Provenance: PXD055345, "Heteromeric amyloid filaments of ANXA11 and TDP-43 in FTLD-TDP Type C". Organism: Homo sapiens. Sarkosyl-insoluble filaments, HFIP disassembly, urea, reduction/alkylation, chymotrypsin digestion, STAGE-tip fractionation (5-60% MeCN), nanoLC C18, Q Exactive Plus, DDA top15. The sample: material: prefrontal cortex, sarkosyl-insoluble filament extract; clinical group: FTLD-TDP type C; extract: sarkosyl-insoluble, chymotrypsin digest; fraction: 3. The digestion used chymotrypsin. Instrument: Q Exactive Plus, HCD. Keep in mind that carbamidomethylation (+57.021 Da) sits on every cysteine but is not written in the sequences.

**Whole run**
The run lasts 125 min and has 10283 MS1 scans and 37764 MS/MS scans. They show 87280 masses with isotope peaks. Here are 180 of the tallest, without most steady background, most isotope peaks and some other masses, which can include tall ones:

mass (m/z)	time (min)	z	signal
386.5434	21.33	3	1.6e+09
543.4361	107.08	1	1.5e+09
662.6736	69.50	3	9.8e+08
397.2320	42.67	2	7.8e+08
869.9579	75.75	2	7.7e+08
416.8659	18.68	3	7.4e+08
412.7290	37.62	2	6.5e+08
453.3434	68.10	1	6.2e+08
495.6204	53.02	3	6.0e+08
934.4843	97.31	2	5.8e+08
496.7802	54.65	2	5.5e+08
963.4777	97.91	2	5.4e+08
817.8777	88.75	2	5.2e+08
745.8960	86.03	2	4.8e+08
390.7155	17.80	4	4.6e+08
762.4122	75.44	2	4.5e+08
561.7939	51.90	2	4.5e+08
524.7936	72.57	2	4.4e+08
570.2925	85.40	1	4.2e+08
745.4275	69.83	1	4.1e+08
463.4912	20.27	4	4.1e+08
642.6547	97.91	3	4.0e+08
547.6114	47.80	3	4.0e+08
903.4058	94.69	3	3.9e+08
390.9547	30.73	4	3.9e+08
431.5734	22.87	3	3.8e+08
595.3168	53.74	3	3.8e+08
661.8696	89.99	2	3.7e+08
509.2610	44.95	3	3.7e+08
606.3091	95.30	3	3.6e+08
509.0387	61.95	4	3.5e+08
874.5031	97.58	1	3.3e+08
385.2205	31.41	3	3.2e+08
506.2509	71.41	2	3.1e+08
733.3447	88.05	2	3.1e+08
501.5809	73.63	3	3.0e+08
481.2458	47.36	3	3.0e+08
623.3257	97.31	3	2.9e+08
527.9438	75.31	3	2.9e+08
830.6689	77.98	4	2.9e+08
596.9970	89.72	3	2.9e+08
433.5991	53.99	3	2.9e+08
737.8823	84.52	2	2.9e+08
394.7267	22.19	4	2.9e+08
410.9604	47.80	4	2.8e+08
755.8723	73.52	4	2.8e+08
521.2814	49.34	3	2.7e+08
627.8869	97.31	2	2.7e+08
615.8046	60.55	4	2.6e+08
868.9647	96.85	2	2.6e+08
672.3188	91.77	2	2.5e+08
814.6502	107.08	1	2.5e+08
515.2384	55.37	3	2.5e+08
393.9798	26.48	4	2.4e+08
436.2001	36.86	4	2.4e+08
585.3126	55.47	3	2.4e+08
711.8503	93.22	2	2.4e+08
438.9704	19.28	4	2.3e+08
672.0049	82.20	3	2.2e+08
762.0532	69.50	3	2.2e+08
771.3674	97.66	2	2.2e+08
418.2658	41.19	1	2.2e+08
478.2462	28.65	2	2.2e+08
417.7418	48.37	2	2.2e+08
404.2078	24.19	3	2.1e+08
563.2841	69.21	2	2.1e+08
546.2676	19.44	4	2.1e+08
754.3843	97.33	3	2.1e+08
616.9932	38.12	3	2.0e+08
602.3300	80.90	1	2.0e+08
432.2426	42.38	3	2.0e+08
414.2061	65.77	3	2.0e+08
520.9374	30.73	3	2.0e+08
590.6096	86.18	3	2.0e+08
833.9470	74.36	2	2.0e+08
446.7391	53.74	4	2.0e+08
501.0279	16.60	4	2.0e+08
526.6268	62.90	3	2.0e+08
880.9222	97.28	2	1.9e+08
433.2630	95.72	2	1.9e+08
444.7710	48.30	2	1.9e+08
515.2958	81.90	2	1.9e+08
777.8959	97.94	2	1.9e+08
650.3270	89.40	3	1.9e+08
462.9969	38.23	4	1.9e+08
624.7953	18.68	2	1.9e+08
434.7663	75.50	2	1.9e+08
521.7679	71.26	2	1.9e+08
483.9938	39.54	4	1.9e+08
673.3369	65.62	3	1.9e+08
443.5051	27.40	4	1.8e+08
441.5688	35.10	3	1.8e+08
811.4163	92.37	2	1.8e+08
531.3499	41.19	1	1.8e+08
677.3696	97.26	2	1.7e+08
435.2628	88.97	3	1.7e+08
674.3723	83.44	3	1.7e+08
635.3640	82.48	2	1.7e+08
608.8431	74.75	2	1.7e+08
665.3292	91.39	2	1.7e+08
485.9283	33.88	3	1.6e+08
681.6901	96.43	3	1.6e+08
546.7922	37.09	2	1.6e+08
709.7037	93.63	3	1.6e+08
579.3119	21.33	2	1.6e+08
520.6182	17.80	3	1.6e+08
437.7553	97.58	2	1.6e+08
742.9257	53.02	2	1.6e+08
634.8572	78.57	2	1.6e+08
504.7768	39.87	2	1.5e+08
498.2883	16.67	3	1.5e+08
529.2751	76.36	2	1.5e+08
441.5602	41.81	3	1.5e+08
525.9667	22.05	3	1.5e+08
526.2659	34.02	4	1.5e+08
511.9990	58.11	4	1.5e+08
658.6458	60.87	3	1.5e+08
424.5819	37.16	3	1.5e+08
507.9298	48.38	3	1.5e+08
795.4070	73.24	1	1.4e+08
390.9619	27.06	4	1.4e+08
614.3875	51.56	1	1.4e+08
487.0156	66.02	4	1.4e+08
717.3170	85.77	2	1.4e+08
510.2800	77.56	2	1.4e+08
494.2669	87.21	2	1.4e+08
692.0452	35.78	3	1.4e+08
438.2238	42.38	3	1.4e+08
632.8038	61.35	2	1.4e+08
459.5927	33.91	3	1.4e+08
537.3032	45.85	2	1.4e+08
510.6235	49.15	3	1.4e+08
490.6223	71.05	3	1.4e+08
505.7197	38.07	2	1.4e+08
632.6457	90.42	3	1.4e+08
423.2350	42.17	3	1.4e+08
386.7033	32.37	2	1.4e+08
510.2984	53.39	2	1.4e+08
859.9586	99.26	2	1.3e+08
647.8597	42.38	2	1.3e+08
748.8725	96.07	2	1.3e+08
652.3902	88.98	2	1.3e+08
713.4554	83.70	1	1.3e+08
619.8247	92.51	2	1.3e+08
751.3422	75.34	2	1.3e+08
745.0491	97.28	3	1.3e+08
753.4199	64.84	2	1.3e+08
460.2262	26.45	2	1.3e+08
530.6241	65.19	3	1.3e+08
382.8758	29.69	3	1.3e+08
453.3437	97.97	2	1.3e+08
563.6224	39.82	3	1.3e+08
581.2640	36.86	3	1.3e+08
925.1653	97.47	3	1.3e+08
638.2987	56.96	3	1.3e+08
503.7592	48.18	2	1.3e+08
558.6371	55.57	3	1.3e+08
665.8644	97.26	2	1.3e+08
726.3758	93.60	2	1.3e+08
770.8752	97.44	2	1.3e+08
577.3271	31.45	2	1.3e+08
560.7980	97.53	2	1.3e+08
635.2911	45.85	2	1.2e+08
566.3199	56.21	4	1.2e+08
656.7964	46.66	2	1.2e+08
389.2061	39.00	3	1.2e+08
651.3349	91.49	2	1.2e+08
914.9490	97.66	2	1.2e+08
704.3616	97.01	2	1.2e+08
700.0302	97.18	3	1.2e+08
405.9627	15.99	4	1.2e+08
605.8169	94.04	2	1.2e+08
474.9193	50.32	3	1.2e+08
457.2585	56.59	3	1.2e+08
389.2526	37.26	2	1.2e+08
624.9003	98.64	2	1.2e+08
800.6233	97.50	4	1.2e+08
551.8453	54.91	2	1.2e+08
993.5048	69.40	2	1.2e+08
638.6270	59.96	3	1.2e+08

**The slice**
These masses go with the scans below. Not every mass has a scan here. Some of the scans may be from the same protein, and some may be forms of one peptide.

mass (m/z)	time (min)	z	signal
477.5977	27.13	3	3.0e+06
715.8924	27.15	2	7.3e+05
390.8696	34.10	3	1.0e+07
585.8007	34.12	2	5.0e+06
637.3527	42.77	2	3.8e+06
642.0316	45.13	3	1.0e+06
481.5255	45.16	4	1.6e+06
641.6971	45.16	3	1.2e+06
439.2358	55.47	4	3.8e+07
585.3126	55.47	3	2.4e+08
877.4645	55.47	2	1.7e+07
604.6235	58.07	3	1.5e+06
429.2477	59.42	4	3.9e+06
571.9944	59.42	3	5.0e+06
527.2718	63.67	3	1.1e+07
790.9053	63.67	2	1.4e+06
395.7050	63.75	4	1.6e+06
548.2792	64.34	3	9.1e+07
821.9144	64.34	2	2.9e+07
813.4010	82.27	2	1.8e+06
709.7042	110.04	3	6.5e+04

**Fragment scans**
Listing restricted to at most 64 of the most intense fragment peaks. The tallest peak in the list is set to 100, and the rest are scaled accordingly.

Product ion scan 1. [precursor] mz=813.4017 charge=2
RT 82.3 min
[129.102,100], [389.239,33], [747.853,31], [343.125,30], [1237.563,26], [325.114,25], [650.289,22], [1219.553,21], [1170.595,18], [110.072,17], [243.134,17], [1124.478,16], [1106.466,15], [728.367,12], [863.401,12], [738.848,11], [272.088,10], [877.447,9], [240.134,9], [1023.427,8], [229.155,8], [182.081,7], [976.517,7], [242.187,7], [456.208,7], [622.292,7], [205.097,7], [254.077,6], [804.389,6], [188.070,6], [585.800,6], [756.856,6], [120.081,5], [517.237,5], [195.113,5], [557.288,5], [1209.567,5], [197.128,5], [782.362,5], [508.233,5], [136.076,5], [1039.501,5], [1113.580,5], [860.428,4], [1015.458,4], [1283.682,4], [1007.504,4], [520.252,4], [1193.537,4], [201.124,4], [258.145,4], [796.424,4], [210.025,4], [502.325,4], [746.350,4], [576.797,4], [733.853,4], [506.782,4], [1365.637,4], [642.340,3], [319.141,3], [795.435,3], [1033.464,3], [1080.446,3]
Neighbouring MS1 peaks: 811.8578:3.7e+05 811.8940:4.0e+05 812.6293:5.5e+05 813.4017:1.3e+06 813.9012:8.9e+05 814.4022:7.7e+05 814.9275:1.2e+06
Peak annotations: [(389.239, "y3"), (747.853, "b14^2"), (343.125, "b4"), (1237.563, "b12"), (325.114, "b4-H2O"), (650.289, "b7"), (1219.553, "b12-H2O"), (1170.595, "y10"), (110.072, "H immonium"), (243.134, "y2-H2O"), (1124.478, "b11"), (1106.466, "b11-H2O"), (863.401, "b9"), (738.848, "b14-H2O^2"), (272.088, "b3"), (877.447, "y7"), (240.134, "KE-H2O internal"), (1023.427, "b10"), (976.517, "y8"), (242.187, "IK internal"), (456.208, "b5"), (622.292, "a7"), (254.077, "b3-H2O"), (804.389, "p-H2O^2"), (585.800, "y10^2"), (557.288, "y9^2"), (1209.567, "a12"), (1113.580, "y9"), (1283.682, "y11"), (258.145, "KE internal"), (502.325, "y4"), (576.797, "y10-H2O^2"), (642.340, "y11^2")]
Top hit: SN(-17.03)SALGHVNCTIKEL
ID confidence: medium, 70%
Protein: Reticulon-4 (RTN4, Q9NQC3), if the peptide is right

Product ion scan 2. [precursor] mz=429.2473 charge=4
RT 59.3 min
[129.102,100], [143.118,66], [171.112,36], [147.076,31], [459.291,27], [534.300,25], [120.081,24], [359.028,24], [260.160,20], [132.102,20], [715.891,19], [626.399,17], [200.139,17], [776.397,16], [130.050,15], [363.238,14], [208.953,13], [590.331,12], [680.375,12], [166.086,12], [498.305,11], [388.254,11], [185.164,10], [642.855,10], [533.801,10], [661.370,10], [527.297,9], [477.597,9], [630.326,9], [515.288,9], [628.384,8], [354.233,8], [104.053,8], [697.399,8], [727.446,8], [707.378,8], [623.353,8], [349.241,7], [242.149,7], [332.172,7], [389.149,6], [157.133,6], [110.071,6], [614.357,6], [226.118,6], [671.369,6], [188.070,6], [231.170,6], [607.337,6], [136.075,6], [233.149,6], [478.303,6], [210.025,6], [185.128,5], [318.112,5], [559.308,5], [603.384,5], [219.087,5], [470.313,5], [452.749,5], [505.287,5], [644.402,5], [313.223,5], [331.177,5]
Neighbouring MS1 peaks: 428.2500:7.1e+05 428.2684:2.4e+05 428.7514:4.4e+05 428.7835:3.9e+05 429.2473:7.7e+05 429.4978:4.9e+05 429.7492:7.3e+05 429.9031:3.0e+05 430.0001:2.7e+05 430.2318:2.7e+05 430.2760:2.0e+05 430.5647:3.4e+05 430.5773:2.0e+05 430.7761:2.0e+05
Peak annotations: [(143.118, "a2"), (171.112, "b2"), (147.076, "y1"), (459.291, "y4"), (534.300, "y15^3"), (260.160, "y2"), (715.891, "y13^2"), (200.139, "AK internal"), (776.397, "y7"), (130.050, "y1-NH3"), (590.331, "y5"), (680.375, "y12^2"), (388.254, "y3"), (661.370, "y6"), (477.597, "y13^3"), (515.288, "y14^3"), (104.053, "M immonium"), (707.378, "y13-NH3^2"), (623.353, "y11^2"), (242.149, "y2-H2O"), (389.149, "DAMA internal"), (157.133, "LA-CO internal"), (671.369, "y12-H2O^2"), (185.128, "LA internal"), (318.112, "DAM internal"), (559.308, "y10^2"), (452.749, "y8^2"), (313.223, "AKI internal"), (331.177, "MAK internal")]
Top hit: LGLANKNVKDAMAKIQ
ID confidence: high, 99%
Protein: Reticulon-4 (RTN4, Q9NQC3)

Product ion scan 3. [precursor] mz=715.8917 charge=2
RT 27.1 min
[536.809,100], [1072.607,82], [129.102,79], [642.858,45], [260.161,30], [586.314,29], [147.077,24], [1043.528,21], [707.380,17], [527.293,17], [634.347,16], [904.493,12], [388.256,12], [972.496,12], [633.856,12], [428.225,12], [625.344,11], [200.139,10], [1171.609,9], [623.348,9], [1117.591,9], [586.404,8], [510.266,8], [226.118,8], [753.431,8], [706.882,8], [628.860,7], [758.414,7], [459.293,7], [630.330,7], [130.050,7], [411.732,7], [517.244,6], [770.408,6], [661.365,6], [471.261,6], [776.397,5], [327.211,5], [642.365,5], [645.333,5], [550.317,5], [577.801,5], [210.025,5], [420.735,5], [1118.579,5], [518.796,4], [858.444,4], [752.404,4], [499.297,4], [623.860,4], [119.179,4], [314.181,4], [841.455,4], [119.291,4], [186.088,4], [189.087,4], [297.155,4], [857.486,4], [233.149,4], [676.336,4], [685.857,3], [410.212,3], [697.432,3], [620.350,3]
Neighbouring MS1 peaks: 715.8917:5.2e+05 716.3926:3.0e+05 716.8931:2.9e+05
Relative to scan 2, the neutral mass is about 283.19 Da lighter. Recurring here: that scan's y1, y2, y3, y4, y6, y7 and y11^2.
Peak annotations: [(642.858, "b12^2"), (260.161, "y2"), (586.314, "b11^2"), (147.077, "y1"), (1043.528, "b10"), (707.380, "p-NH3^2"), (527.293, "b5"), (634.347, "b12-NH3^2"), (904.493, "y8"), (388.256, "y3"), (972.496, "b9"), (633.856, "b12-H2O^2"), (428.225, "b4"), (200.139, "AK internal"), (1171.609, "b11"), (623.348, "y11^2"), (1117.591, "y10"), (510.266, "b5-NH3"), (706.882, "p-H2O^2"), (459.293, "y4"), (130.050, "y1-NH3"), (770.408, "b7"), (661.365, "y6"), (776.397, "y7"), (577.801, "b11-NH3^2"), (752.404, "b7-H2O"), (499.297, "a5"), (314.181, "b3"), (841.455, "b8"), (186.088, "b2"), (297.155, "b3-NH3"), (410.212, "b4-H2O")]
Top hit: ANKNVKDAMAKIQ
ID confidence: high, 99%
Protein: Reticulon-4 (RTN4, Q9NQC3)

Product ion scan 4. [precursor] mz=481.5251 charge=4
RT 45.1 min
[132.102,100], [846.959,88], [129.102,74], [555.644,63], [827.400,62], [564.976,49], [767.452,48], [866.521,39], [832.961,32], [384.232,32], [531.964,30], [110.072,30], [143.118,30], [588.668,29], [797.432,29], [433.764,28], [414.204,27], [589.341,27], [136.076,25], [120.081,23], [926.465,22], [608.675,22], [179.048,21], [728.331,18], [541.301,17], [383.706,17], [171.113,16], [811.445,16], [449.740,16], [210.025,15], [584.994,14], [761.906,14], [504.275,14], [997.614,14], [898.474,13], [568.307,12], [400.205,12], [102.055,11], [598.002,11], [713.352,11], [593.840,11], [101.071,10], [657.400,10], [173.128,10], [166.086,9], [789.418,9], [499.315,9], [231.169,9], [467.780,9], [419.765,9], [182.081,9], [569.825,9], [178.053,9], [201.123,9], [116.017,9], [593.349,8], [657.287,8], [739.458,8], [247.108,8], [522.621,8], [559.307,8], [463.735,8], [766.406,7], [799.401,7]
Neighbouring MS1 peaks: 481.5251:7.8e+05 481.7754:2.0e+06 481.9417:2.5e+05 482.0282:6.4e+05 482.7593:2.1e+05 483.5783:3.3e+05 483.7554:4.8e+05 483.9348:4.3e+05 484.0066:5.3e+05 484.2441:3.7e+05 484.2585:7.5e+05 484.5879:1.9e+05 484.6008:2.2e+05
Peak annotations: [(132.102, "y1"), (846.959, "b15^2"), (827.400, "b7"), (564.976, "b15^3"), (143.118, "a2"), (414.204, "b7^2"), (926.465, "b8"), (608.675, "y16^3"), (541.301, "b14^3"), (171.113, "b2"), (811.445, "b14^2"), (584.994, "y15^3"), (997.614, "y9"), (898.474, "a8"), (102.055, "E immonium"), (598.002, "b16^3"), (713.352, "b6"), (101.071, "Q immonium"), (499.315, "y9^2"), (231.169, "y2"), (463.735, "b8^2"), (799.401, "a7")]
Top hit: VAQREENVPKNRSLAVL
ID confidence: high, 99%
Protein: Receptor-type tyrosine-protein phosphatase N2 (PTPRN2, Q92932)

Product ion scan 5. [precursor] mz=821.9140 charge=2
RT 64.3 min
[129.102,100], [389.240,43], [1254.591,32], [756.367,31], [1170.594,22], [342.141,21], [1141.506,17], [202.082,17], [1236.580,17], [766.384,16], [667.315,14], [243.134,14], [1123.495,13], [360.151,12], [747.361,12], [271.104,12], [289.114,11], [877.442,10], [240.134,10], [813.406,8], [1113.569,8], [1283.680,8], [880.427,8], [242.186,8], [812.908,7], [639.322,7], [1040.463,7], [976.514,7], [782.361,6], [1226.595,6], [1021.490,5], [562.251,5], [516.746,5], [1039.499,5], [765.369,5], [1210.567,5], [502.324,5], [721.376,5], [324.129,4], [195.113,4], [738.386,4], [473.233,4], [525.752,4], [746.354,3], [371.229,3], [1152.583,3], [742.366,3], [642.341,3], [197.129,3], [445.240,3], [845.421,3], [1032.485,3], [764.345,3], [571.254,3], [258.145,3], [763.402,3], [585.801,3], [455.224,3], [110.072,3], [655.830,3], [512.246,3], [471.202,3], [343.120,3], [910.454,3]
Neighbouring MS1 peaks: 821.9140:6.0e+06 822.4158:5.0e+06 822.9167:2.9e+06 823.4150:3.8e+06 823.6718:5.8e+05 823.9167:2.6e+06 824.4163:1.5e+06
Peak annotations: [(389.240, "y3"), (1254.591, "b12"), (756.367, "b14^2"), (1170.594, "y10"), (342.141, "b4-H2O"), (1141.506, "b11"), (202.082, "b2"), (1236.580, "b12-H2O"), (766.384, "b8"), (667.315, "b7"), (243.134, "y2-H2O"), (1123.495, "b11-H2O"), (360.151, "b4"), (747.361, "b14-H2O^2"), (271.104, "b3-H2O"), (289.114, "b3"), (877.442, "y7"), (240.134, "KE-H2O internal"), (813.406, "p-NH3^2"), (1113.569, "y9"), (1283.680, "y11"), (880.427, "b9"), (242.186, "IK internal"), (812.908, "p-H2O^2"), (639.322, "a7"), (1040.463, "b10"), (976.514, "y8"), (1226.595, "a12"), (562.251, "b11-H2O^2"), (502.324, "y4"), (721.376, "y13^2"), (738.386, "a8"), (473.233, "b5"), (371.229, "y3-H2O"), (1152.583, "y10-H2O"), (642.341, "y11^2"), (445.240, "a5"), (571.254, "b11^2"), (258.145, "KE internal"), (763.402, "y6"), (585.801, "y10^2"), (455.224, "b5-H2O"), (110.072, "H immonium"), (512.246, "b6-H2O")]
Top hit: SNSALGHVNCTIKEL
ID confidence: high, 99%
Protein: Reticulon-4 (RTN4, Q9NQC3)

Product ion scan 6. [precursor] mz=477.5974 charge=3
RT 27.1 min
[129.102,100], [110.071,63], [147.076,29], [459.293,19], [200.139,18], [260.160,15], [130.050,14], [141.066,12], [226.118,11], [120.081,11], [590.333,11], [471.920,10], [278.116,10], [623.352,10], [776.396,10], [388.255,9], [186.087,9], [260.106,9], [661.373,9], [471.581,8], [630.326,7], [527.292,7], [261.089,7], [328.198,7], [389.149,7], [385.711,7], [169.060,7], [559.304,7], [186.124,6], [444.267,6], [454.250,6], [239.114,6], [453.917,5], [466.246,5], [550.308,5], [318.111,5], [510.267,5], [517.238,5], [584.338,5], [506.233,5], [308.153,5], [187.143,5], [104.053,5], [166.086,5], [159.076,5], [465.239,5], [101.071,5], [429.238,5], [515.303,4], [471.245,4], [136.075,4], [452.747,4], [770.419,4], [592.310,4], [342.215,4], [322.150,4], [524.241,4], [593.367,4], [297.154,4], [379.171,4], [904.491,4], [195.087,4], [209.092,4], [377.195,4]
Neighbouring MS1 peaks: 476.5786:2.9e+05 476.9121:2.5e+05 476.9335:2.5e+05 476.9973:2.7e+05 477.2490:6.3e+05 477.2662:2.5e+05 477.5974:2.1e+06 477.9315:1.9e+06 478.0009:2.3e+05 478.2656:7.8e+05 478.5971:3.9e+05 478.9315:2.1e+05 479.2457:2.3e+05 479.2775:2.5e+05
The same neutral mass as scan 3, in a different charge state and at about the same time. Recurring here: that scan's y1, y2, y3, y4, y6, y7, y8 and y11^2.
Peak annotations: [(147.076, "y1"), (459.293, "y4"), (260.160, "y2"), (130.050, "y1-NH3"), (590.333, "y5"), (471.920, "p-NH3^3"), (623.352, "y11^2"), (776.396, "y7"), (388.255, "y3"), (186.087, "b2"), (661.373, "y6"), (527.292, "b5"), (328.198, "b6^2"), (389.149, "DAMA internal"), (385.711, "b7^2"), (169.060, "b2-NH3"), (559.304, "y10^2"), (454.250, "y12^3 13C"), (453.917, "y12^3"), (318.111, "DAM internal"), (510.267, "b5-NH3"), (104.053, "M immonium"), (101.071, "Q immonium"), (452.747, "y8^2"), (770.419, "b7"), (342.215, "KNV internal"), (297.154, "b3-NH3"), (904.491, "y8"), (377.195, "b7-NH3^2")]
Top hit: ANKNVKDAMAKIQ
ID confidence: high, 99%
Protein: Reticulon-4 (RTN4, Q9NQC3)

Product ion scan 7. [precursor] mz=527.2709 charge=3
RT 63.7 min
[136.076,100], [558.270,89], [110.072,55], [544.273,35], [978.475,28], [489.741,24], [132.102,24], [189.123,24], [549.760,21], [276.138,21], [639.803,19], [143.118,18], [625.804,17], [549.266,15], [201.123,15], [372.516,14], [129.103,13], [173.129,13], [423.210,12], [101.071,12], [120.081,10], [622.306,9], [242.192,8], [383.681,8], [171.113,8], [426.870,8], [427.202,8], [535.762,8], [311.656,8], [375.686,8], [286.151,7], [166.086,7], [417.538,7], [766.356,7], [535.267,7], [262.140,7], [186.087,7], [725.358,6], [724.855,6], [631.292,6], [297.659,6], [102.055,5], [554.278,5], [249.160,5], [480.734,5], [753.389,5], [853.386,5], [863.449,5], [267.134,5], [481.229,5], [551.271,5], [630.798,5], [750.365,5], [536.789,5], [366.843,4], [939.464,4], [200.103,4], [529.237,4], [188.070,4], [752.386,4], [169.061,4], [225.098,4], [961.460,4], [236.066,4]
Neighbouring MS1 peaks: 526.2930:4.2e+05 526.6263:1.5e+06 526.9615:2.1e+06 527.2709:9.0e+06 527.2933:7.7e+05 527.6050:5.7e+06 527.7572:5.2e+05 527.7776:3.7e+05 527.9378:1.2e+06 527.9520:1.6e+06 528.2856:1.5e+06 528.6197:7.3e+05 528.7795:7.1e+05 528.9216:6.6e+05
Peak annotations: [(136.076, "Y immonium"), (558.270, "b9^2"), (110.072, "H immonium"), (978.475, "b8"), (489.741, "b8^2"), (132.102, "y1"), (189.123, "y2"), (549.760, "b9-NH3^2"), (276.138, "b4^2"), (639.803, "b10^2"), (549.266, "b9-H2O^2"), (423.210, "b3"), (101.071, "Q immonium"), (622.306, "b5"), (171.113, "y2-H2O"), (311.656, "b5^2"), (375.686, "b6^2"), (286.151, "b2"), (725.358, "b12^2 13C"), (724.855, "b12^2"), (631.292, "b10-NH3^2"), (102.055, "a1"), (480.734, "b8-H2O^2"), (863.449, "b7"), (267.134, "b4-H2O^2"), (481.229, "b8-NH3^2"), (551.271, "b4"), (630.798, "b10-H2O^2"), (750.365, "b6"), (200.103, "QA internal"), (529.237, "IDHY internal")]
Top hit: ERHQAQIDHYLGL
ID confidence: high, 99%
Protein: Reticulon-4 (RTN4, Q9NQC3)

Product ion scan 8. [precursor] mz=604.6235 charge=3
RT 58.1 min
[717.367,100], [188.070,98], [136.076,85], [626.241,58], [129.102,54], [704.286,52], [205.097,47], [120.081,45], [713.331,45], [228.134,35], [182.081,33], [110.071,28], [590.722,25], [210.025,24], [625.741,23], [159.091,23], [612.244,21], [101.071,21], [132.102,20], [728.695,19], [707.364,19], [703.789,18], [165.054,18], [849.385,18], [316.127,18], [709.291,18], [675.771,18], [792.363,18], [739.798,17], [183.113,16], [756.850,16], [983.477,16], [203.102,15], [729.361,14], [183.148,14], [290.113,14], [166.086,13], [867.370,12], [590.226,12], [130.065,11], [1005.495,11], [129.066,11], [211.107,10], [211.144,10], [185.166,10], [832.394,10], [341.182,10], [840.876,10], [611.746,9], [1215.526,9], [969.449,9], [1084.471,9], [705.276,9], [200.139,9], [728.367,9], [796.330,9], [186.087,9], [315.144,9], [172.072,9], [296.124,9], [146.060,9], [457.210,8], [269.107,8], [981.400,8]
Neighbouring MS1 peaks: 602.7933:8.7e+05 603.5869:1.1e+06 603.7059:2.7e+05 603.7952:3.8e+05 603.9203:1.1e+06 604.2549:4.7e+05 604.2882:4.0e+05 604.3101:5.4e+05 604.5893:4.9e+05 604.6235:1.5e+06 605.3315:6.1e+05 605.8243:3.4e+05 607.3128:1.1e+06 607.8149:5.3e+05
Peak annotations: [(717.367, "y6"), (136.076, "Y immonium"), (713.331, "y12^2"), (228.134, "b2"), (182.081, "y1"), (110.071, "H immonium"), (849.385, "y15^2"), (709.291, "PIMDHD internal"), (792.363, "y14^2"), (756.850, "y13^2"), (211.107, "b2-NH3"), (832.394, "y7"), (840.876, "y15-NH3^2"), (1215.526, "y10"), (969.449, "y8"), (1084.471, "y9"), (200.139, "a2"), (457.210, "PIMD internal")]
Top hit: INASPIMDHDPRNPAY with an M+1 precursor
ID confidence: high, 99%
Protein: Receptor-type tyrosine-protein phosphatase N2 (PTPRN2, Q92932)

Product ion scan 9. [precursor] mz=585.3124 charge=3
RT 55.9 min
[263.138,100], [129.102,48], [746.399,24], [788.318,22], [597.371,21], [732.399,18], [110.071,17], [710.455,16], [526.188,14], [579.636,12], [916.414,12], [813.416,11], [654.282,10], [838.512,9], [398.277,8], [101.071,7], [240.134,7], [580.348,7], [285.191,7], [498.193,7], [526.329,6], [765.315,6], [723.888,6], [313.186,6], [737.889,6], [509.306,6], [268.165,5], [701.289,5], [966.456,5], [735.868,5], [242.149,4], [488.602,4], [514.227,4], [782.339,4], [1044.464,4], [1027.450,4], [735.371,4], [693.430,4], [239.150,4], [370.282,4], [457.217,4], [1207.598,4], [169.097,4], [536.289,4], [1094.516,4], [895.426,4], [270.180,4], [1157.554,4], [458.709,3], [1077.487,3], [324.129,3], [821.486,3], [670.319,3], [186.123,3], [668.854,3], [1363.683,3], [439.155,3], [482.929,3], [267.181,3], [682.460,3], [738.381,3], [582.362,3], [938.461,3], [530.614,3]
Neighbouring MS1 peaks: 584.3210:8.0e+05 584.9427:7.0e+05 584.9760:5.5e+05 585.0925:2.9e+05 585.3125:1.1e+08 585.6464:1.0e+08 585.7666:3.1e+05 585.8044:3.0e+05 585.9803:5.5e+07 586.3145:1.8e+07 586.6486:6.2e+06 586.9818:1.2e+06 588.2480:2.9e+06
Peak annotations: [(263.138, "y2"), (746.399, "b14^2"), (788.318, "y7"), (597.371, "b6"), (110.071, "H immonium"), (710.455, "b7"), (579.636, "p-NH3^3"), (916.414, "y8"), (813.416, "y15^2"), (838.512, "b8"), (398.277, "b4"), (101.071, "Q immonium"), (580.348, "b6-NH3"), (285.191, "b3"), (526.329, "b5"), (313.186, "IQA internal"), (737.889, "b14-NH3^2"), (509.306, "b5-NH3"), (268.165, "b3-NH3"), (701.289, "y6"), (735.868, "y13^2 13C"), (242.149, "IQ internal"), (514.227, "y9-NH3^2"), (1044.464, "y9"), (1027.450, "y9-NH3"), (735.371, "y13^2"), (693.430, "b7-NH3"), (370.282, "a4"), (457.217, "y4"), (169.097, "b2-NH3"), (270.180, "GVI internal"), (1157.554, "y10"), (458.709, "y8^2"), (324.129, "EGH internal"), (821.486, "b8-NH3"), (670.319, "y12-NH3^2"), (186.123, "b2"), (439.155, "DEGH internal"), (267.181, "b3-H2O"), (682.460, "a7")]
Top hit: KGVIQAIQKSDEGHPF
ID confidence: high, 99%
Protein: Reticulon-4 (RTN4, Q9NQC3)

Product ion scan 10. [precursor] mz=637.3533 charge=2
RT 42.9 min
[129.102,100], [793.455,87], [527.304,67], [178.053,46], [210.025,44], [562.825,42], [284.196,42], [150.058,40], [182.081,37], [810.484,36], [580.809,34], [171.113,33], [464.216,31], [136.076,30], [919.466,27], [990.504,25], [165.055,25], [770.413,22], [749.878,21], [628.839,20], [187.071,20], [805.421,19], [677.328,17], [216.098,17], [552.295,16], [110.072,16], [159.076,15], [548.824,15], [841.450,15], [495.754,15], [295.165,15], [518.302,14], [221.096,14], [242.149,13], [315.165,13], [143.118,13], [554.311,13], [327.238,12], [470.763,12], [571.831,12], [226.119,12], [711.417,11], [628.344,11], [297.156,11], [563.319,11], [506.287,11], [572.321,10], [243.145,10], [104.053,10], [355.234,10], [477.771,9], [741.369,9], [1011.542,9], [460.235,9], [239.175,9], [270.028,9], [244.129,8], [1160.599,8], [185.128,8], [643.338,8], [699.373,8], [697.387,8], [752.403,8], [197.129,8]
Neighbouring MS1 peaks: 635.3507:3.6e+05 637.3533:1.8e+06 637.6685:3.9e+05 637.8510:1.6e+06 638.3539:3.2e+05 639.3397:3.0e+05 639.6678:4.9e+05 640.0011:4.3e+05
Compared with scan 2, the neutral mass is about 440.27 Da lighter. Recurring here: that scan's b2. Shifted by that mass, divided by the ion's charge: scan 2's y5 to 150.058 (y1 here), y6 to 221.096 (y2 here), y12^2 to 460.235 (y8^2 here), y13^2 to 495.754 (y9^2 here).
Peak annotations: [(793.455, "b8-NH3"), (527.304, "b10^2"), (562.825, "b11^2"), (284.196, "b3"), (150.058, "y1"), (810.484, "b8"), (580.809, "y11^2"), (171.113, "b2"), (464.216, "y4"), (919.466, "y8"), (990.504, "y9"), (628.839, "p-NH3^2"), (187.071, "DA internal"), (805.421, "y7"), (677.328, "y6"), (552.295, "y10^2"), (159.076, "DA-CO internal"), (495.754, "y9^2"), (518.302, "b10-H2O^2"), (221.096, "y2"), (242.149, "GLA internal"), (315.165, "KDA internal"), (143.118, "a2"), (554.311, "b11-NH3^2"), (327.238, "a4"), (711.417, "b7"), (628.344, "p-H2O^2"), (243.145, "NK internal"), (104.053, "M immonium"), (355.234, "b4"), (460.235, "y8^2"), (244.129, "KD internal"), (1160.599, "y11"), (185.128, "LA internal")]
Top hit: LGLANKNVKDAM
ID confidence: high, 99%
Protein: Reticulon-4 (RTN4, Q9NQC3)

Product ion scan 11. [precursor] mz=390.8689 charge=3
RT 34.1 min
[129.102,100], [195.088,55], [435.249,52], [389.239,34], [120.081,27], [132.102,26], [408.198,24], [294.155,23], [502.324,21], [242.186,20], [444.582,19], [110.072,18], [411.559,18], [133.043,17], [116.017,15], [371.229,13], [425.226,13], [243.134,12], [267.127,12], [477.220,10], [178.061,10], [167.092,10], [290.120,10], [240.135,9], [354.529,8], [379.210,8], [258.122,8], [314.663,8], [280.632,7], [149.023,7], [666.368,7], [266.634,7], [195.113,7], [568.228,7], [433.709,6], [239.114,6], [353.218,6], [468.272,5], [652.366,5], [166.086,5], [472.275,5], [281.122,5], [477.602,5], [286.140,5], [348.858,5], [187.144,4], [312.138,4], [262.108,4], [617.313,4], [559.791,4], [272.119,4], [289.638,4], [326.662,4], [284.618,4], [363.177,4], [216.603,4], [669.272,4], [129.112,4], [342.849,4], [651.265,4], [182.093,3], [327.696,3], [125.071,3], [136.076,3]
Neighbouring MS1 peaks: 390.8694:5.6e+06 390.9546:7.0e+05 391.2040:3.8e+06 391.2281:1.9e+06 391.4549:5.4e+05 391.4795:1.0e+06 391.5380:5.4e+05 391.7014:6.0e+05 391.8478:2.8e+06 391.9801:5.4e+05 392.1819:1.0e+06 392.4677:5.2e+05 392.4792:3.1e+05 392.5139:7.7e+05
Against scan 5, this peptide measures about 472.23 Da lighter. Shared peaks include that scan's y3 and y4. Moved by the same mass: that scan's b7 to 195.088 (b2 here), b8 to 294.155 (b3 here), b9 to 408.198 (b4 here), b10 to 568.228 (b5 here), b11 to 669.272 (b6 here).
Peak annotations: [(195.088, "b2"), (389.239, "y3"), (132.102, "y1"), (408.198, "b4"), (294.155, "b3"), (502.324, "y4"), (110.072, "H immonium"), (133.043, "C(cam) immonium"), (371.229, "y3-H2O"), (243.134, "y2-H2O"), (167.092, "a2"), (568.228, "b5"), (472.275, "TIKE internal"), (284.618, "b5^2"), (669.272, "b6"), (651.265, "b6-H2O")]
Top hit: GHVNCTIKEL
ID confidence: high, 99%
Protein: Reticulon-4 (RTN4, Q9NQC3)

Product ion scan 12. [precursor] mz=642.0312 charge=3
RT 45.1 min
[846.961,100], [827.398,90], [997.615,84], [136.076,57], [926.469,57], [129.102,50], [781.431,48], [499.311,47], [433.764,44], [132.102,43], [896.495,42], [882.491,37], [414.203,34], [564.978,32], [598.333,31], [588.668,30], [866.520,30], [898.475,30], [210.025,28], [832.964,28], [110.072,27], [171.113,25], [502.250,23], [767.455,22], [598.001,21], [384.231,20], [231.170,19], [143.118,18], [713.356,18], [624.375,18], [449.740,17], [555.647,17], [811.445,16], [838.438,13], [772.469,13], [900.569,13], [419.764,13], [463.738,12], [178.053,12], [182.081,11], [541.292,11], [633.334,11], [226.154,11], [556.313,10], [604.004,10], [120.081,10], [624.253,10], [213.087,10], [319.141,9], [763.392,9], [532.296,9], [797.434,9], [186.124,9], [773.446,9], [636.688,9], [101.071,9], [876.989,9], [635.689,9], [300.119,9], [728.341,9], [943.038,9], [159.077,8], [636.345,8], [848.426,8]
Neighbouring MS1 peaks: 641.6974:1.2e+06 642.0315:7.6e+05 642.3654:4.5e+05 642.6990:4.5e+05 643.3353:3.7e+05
Peak annotations: [(846.961, "b15^2"), (827.398, "b7"), (997.615, "y9"), (926.469, "b8"), (499.311, "y9^2"), (132.102, "y1"), (896.495, "b16^2"), (414.203, "b7^2"), (898.475, "a8"), (171.113, "b2"), (231.170, "y2"), (143.118, "a2"), (713.356, "b6"), (811.445, "b14^2"), (772.469, "y7"), (900.569, "y8"), (463.738, "b8^2"), (633.334, "b11^2"), (226.154, "PK internal"), (101.071, "Q immonium"), (876.989, "y15^2"), (635.689, "p-H2O^3")]
Top hit: VAQREENVPKNRSLAVL with an M+1 precursor
ID confidence: high, 99%
Protein: Receptor-type tyrosine-protein phosphatase N2 (PTPRN2, Q92932)

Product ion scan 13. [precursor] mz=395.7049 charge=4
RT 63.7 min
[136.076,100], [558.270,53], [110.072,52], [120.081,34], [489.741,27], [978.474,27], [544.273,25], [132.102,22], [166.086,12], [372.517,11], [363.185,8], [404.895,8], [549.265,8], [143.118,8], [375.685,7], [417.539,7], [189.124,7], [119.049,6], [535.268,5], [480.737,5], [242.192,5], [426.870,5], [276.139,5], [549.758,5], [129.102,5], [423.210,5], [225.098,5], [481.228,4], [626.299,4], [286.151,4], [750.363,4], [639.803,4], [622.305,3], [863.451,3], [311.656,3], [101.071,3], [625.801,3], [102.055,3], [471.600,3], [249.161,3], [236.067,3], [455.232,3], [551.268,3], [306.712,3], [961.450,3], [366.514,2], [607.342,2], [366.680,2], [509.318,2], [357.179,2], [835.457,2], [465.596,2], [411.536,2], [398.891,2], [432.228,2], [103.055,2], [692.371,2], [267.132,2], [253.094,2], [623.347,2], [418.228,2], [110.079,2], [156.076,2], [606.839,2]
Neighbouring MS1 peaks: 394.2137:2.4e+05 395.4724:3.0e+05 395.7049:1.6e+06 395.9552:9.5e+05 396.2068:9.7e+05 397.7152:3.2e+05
The same neutral mass as scan 7, at another charge and at about the same time. The peaks in common include that scan's b6^2, b7, b8, b8^2, b9^2, b10^2, y1 and y2.
Peak annotations: [(136.076, "Y immonium"), (558.270, "b9^2"), (110.072, "H immonium"), (489.741, "b8^2"), (978.474, "b8"), (132.102, "y1"), (372.517, "b9^3"), (549.265, "b9-H2O^2"), (375.685, "b6^2"), (189.124, "y2"), (480.737, "b8-H2O^2"), (426.870, "b10^3"), (276.139, "b4^2"), (549.758, "b9-NH3^2"), (423.210, "b3"), (225.098, "DH-CO internal"), (481.228, "b8-NH3^2"), (286.151, "b2"), (750.363, "b6"), (639.803, "b10^2"), (622.305, "b5"), (863.451, "b7"), (311.656, "b5^2"), (101.071, "Q immonium"), (102.055, "a1"), (551.268, "b4"), (961.450, "b8-NH3"), (366.680, "b6-H2O^2"), (357.179, "QID internal"), (835.457, "a7"), (432.228, "b7^2"), (267.132, "b4-H2O^2"), (253.094, "DH internal")]
Top hit: ERHQAQIDHYLGL
ID confidence: high, 99%
Protein: Reticulon-4 (RTN4, Q9NQC3)

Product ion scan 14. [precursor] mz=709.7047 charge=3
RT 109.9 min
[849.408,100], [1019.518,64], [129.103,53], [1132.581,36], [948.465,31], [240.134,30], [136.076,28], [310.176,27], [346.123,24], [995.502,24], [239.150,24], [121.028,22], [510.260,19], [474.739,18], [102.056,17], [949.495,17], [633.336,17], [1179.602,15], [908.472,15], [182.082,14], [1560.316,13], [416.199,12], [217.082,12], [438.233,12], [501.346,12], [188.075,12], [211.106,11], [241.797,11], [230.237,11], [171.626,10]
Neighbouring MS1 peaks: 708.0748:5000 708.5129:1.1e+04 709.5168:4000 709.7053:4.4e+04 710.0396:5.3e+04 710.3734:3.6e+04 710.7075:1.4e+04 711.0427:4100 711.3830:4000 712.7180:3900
Peak annotations: [(849.408, "b7"), (1019.518, "b9"), (1132.581, "b10"), (948.465, "b8"), (136.076, "Y immonium"), (310.176, "y2"), (346.123, "ESE internal"), (995.502, "y8"), (510.260, "b9^2"), (474.739, "b8^2"), (102.056, "E immonium"), (633.336, "b5"), (1179.602, "y10"), (908.472, "y7"), (182.082, "y1"), (416.199, "b7-H2O^2"), (217.082, "ES internal"), (438.233, "y3"), (211.106, "y3-NH3^2")]
Top hit: RAYLESEVAISEELVQKY
ID confidence: high, 99%
Protein: Reticulon-4 (RTN4, Q9NQC3)

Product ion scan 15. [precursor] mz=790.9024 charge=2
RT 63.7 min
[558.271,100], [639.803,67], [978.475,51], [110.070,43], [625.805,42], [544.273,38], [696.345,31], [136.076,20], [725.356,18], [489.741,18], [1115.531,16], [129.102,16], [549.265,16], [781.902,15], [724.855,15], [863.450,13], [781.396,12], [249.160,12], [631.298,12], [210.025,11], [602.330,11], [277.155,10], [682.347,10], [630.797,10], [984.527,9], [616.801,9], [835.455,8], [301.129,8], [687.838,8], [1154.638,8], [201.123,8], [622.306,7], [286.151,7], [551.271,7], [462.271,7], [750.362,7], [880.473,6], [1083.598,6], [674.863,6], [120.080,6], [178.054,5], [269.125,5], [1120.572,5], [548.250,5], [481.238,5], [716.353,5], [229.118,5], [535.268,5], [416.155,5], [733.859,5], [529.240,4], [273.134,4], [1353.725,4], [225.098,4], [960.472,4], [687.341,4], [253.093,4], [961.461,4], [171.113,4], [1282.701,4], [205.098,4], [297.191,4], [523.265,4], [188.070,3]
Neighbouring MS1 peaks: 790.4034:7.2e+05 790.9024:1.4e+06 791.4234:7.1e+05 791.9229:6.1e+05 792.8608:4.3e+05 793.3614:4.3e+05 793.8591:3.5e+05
Peak annotations: [(558.271, "b9^2"), (639.803, "b10^2"), (978.475, "b8"), (110.070, "H immonium"), (696.345, "b11^2"), (136.076, "Y immonium"), (725.356, "b12^2 13C"), (489.741, "b8^2"), (1115.531, "b9"), (549.265, "b9-H2O^2"), (781.902, "p-H2O^2 13C"), (724.855, "b12^2"), (863.450, "b7"), (781.396, "p-H2O^2"), (249.160, "YL-CO internal"), (631.298, "b10-H2O^2 13C"), (602.330, "y5"), (277.155, "YL internal"), (630.797, "b10-H2O^2"), (835.455, "a7"), (301.129, "HY internal"), (687.838, "b11-NH3^2"), (201.123, "ID-CO internal"), (622.306, "b5"), (286.151, "b2"), (551.271, "b4"), (750.362, "b6"), (269.125, "b2-NH3"), (229.118, "ID internal"), (416.155, "DHY internal"), (529.240, "IDHY internal"), (273.134, "HY-CO internal"), (225.098, "DH-CO internal"), (960.472, "b8-H2O"), (687.341, "b11-H2O^2"), (253.093, "DH internal"), (171.113, "y2-H2O")]
Top hit: ERHQAQIDHYLGL with an M+1 precursor
ID confidence: high, 98%
Protein: Reticulon-4 (RTN4, Q9NQC3)

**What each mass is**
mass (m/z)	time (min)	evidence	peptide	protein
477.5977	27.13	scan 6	ANKNVKDAMAKIQ	RTN4
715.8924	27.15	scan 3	ANKNVKDAMAKIQ	RTN4
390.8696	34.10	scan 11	GHVNCTIKEL	RTN4
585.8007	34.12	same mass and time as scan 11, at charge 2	GHVNCTIKEL	RTN4
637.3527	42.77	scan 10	LGLANKNVKDAM	RTN4
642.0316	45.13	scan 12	VAQREENVPKNRSLAVL with an M+1 precursor	PTPRN2
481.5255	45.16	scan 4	VAQREENVPKNRSLAVL	PTPRN2
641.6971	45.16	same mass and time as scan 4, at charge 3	VAQREENVPKNRSLAVL	PTPRN2
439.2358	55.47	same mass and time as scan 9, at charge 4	KGVIQAIQKSDEGHPF	RTN4
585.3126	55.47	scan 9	KGVIQAIQKSDEGHPF	RTN4
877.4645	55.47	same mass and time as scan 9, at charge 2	KGVIQAIQKSDEGHPF	RTN4
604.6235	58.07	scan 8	INASPIMDHDPRNPAY with an M+1 precursor	PTPRN2
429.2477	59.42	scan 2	LGLANKNVKDAMAKIQ	RTN4
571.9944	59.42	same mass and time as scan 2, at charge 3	LGLANKNVKDAMAKIQ	RTN4
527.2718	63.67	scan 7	ERHQAQIDHYLGL	RTN4
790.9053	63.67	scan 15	ERHQAQIDHYLGL with an M+1 precursor	RTN4
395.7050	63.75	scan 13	ERHQAQIDHYLGL	RTN4
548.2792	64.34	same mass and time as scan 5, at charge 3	SNSALGHVNCTIKEL	RTN4
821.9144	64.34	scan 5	SNSALGHVNCTIKEL	RTN4
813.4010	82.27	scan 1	SN(-17.03)SALGHVNCTIKEL (uncertain)	RTN4, if the peptide is right
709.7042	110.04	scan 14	RAYLESEVAISEELVQKY	RTN4

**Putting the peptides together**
- Scans 2, 3, 5, 6, 7, 9, 10, 11, 13, 14 and 15: 8 peptides of Reticulon-4 (RTN4, Q9NQC3). These scans cover residues 1058-1106 and 1156-1181 of its 1192 residues. Scan 1 may belong here too.
- Scans 4, 8 and 12: 2 peptides of Receptor-type tyrosine-protein phosphatase N2 (PTPRN2, Q92932). These scans cover residues 764-780 and 801-816 of its 1015 residues.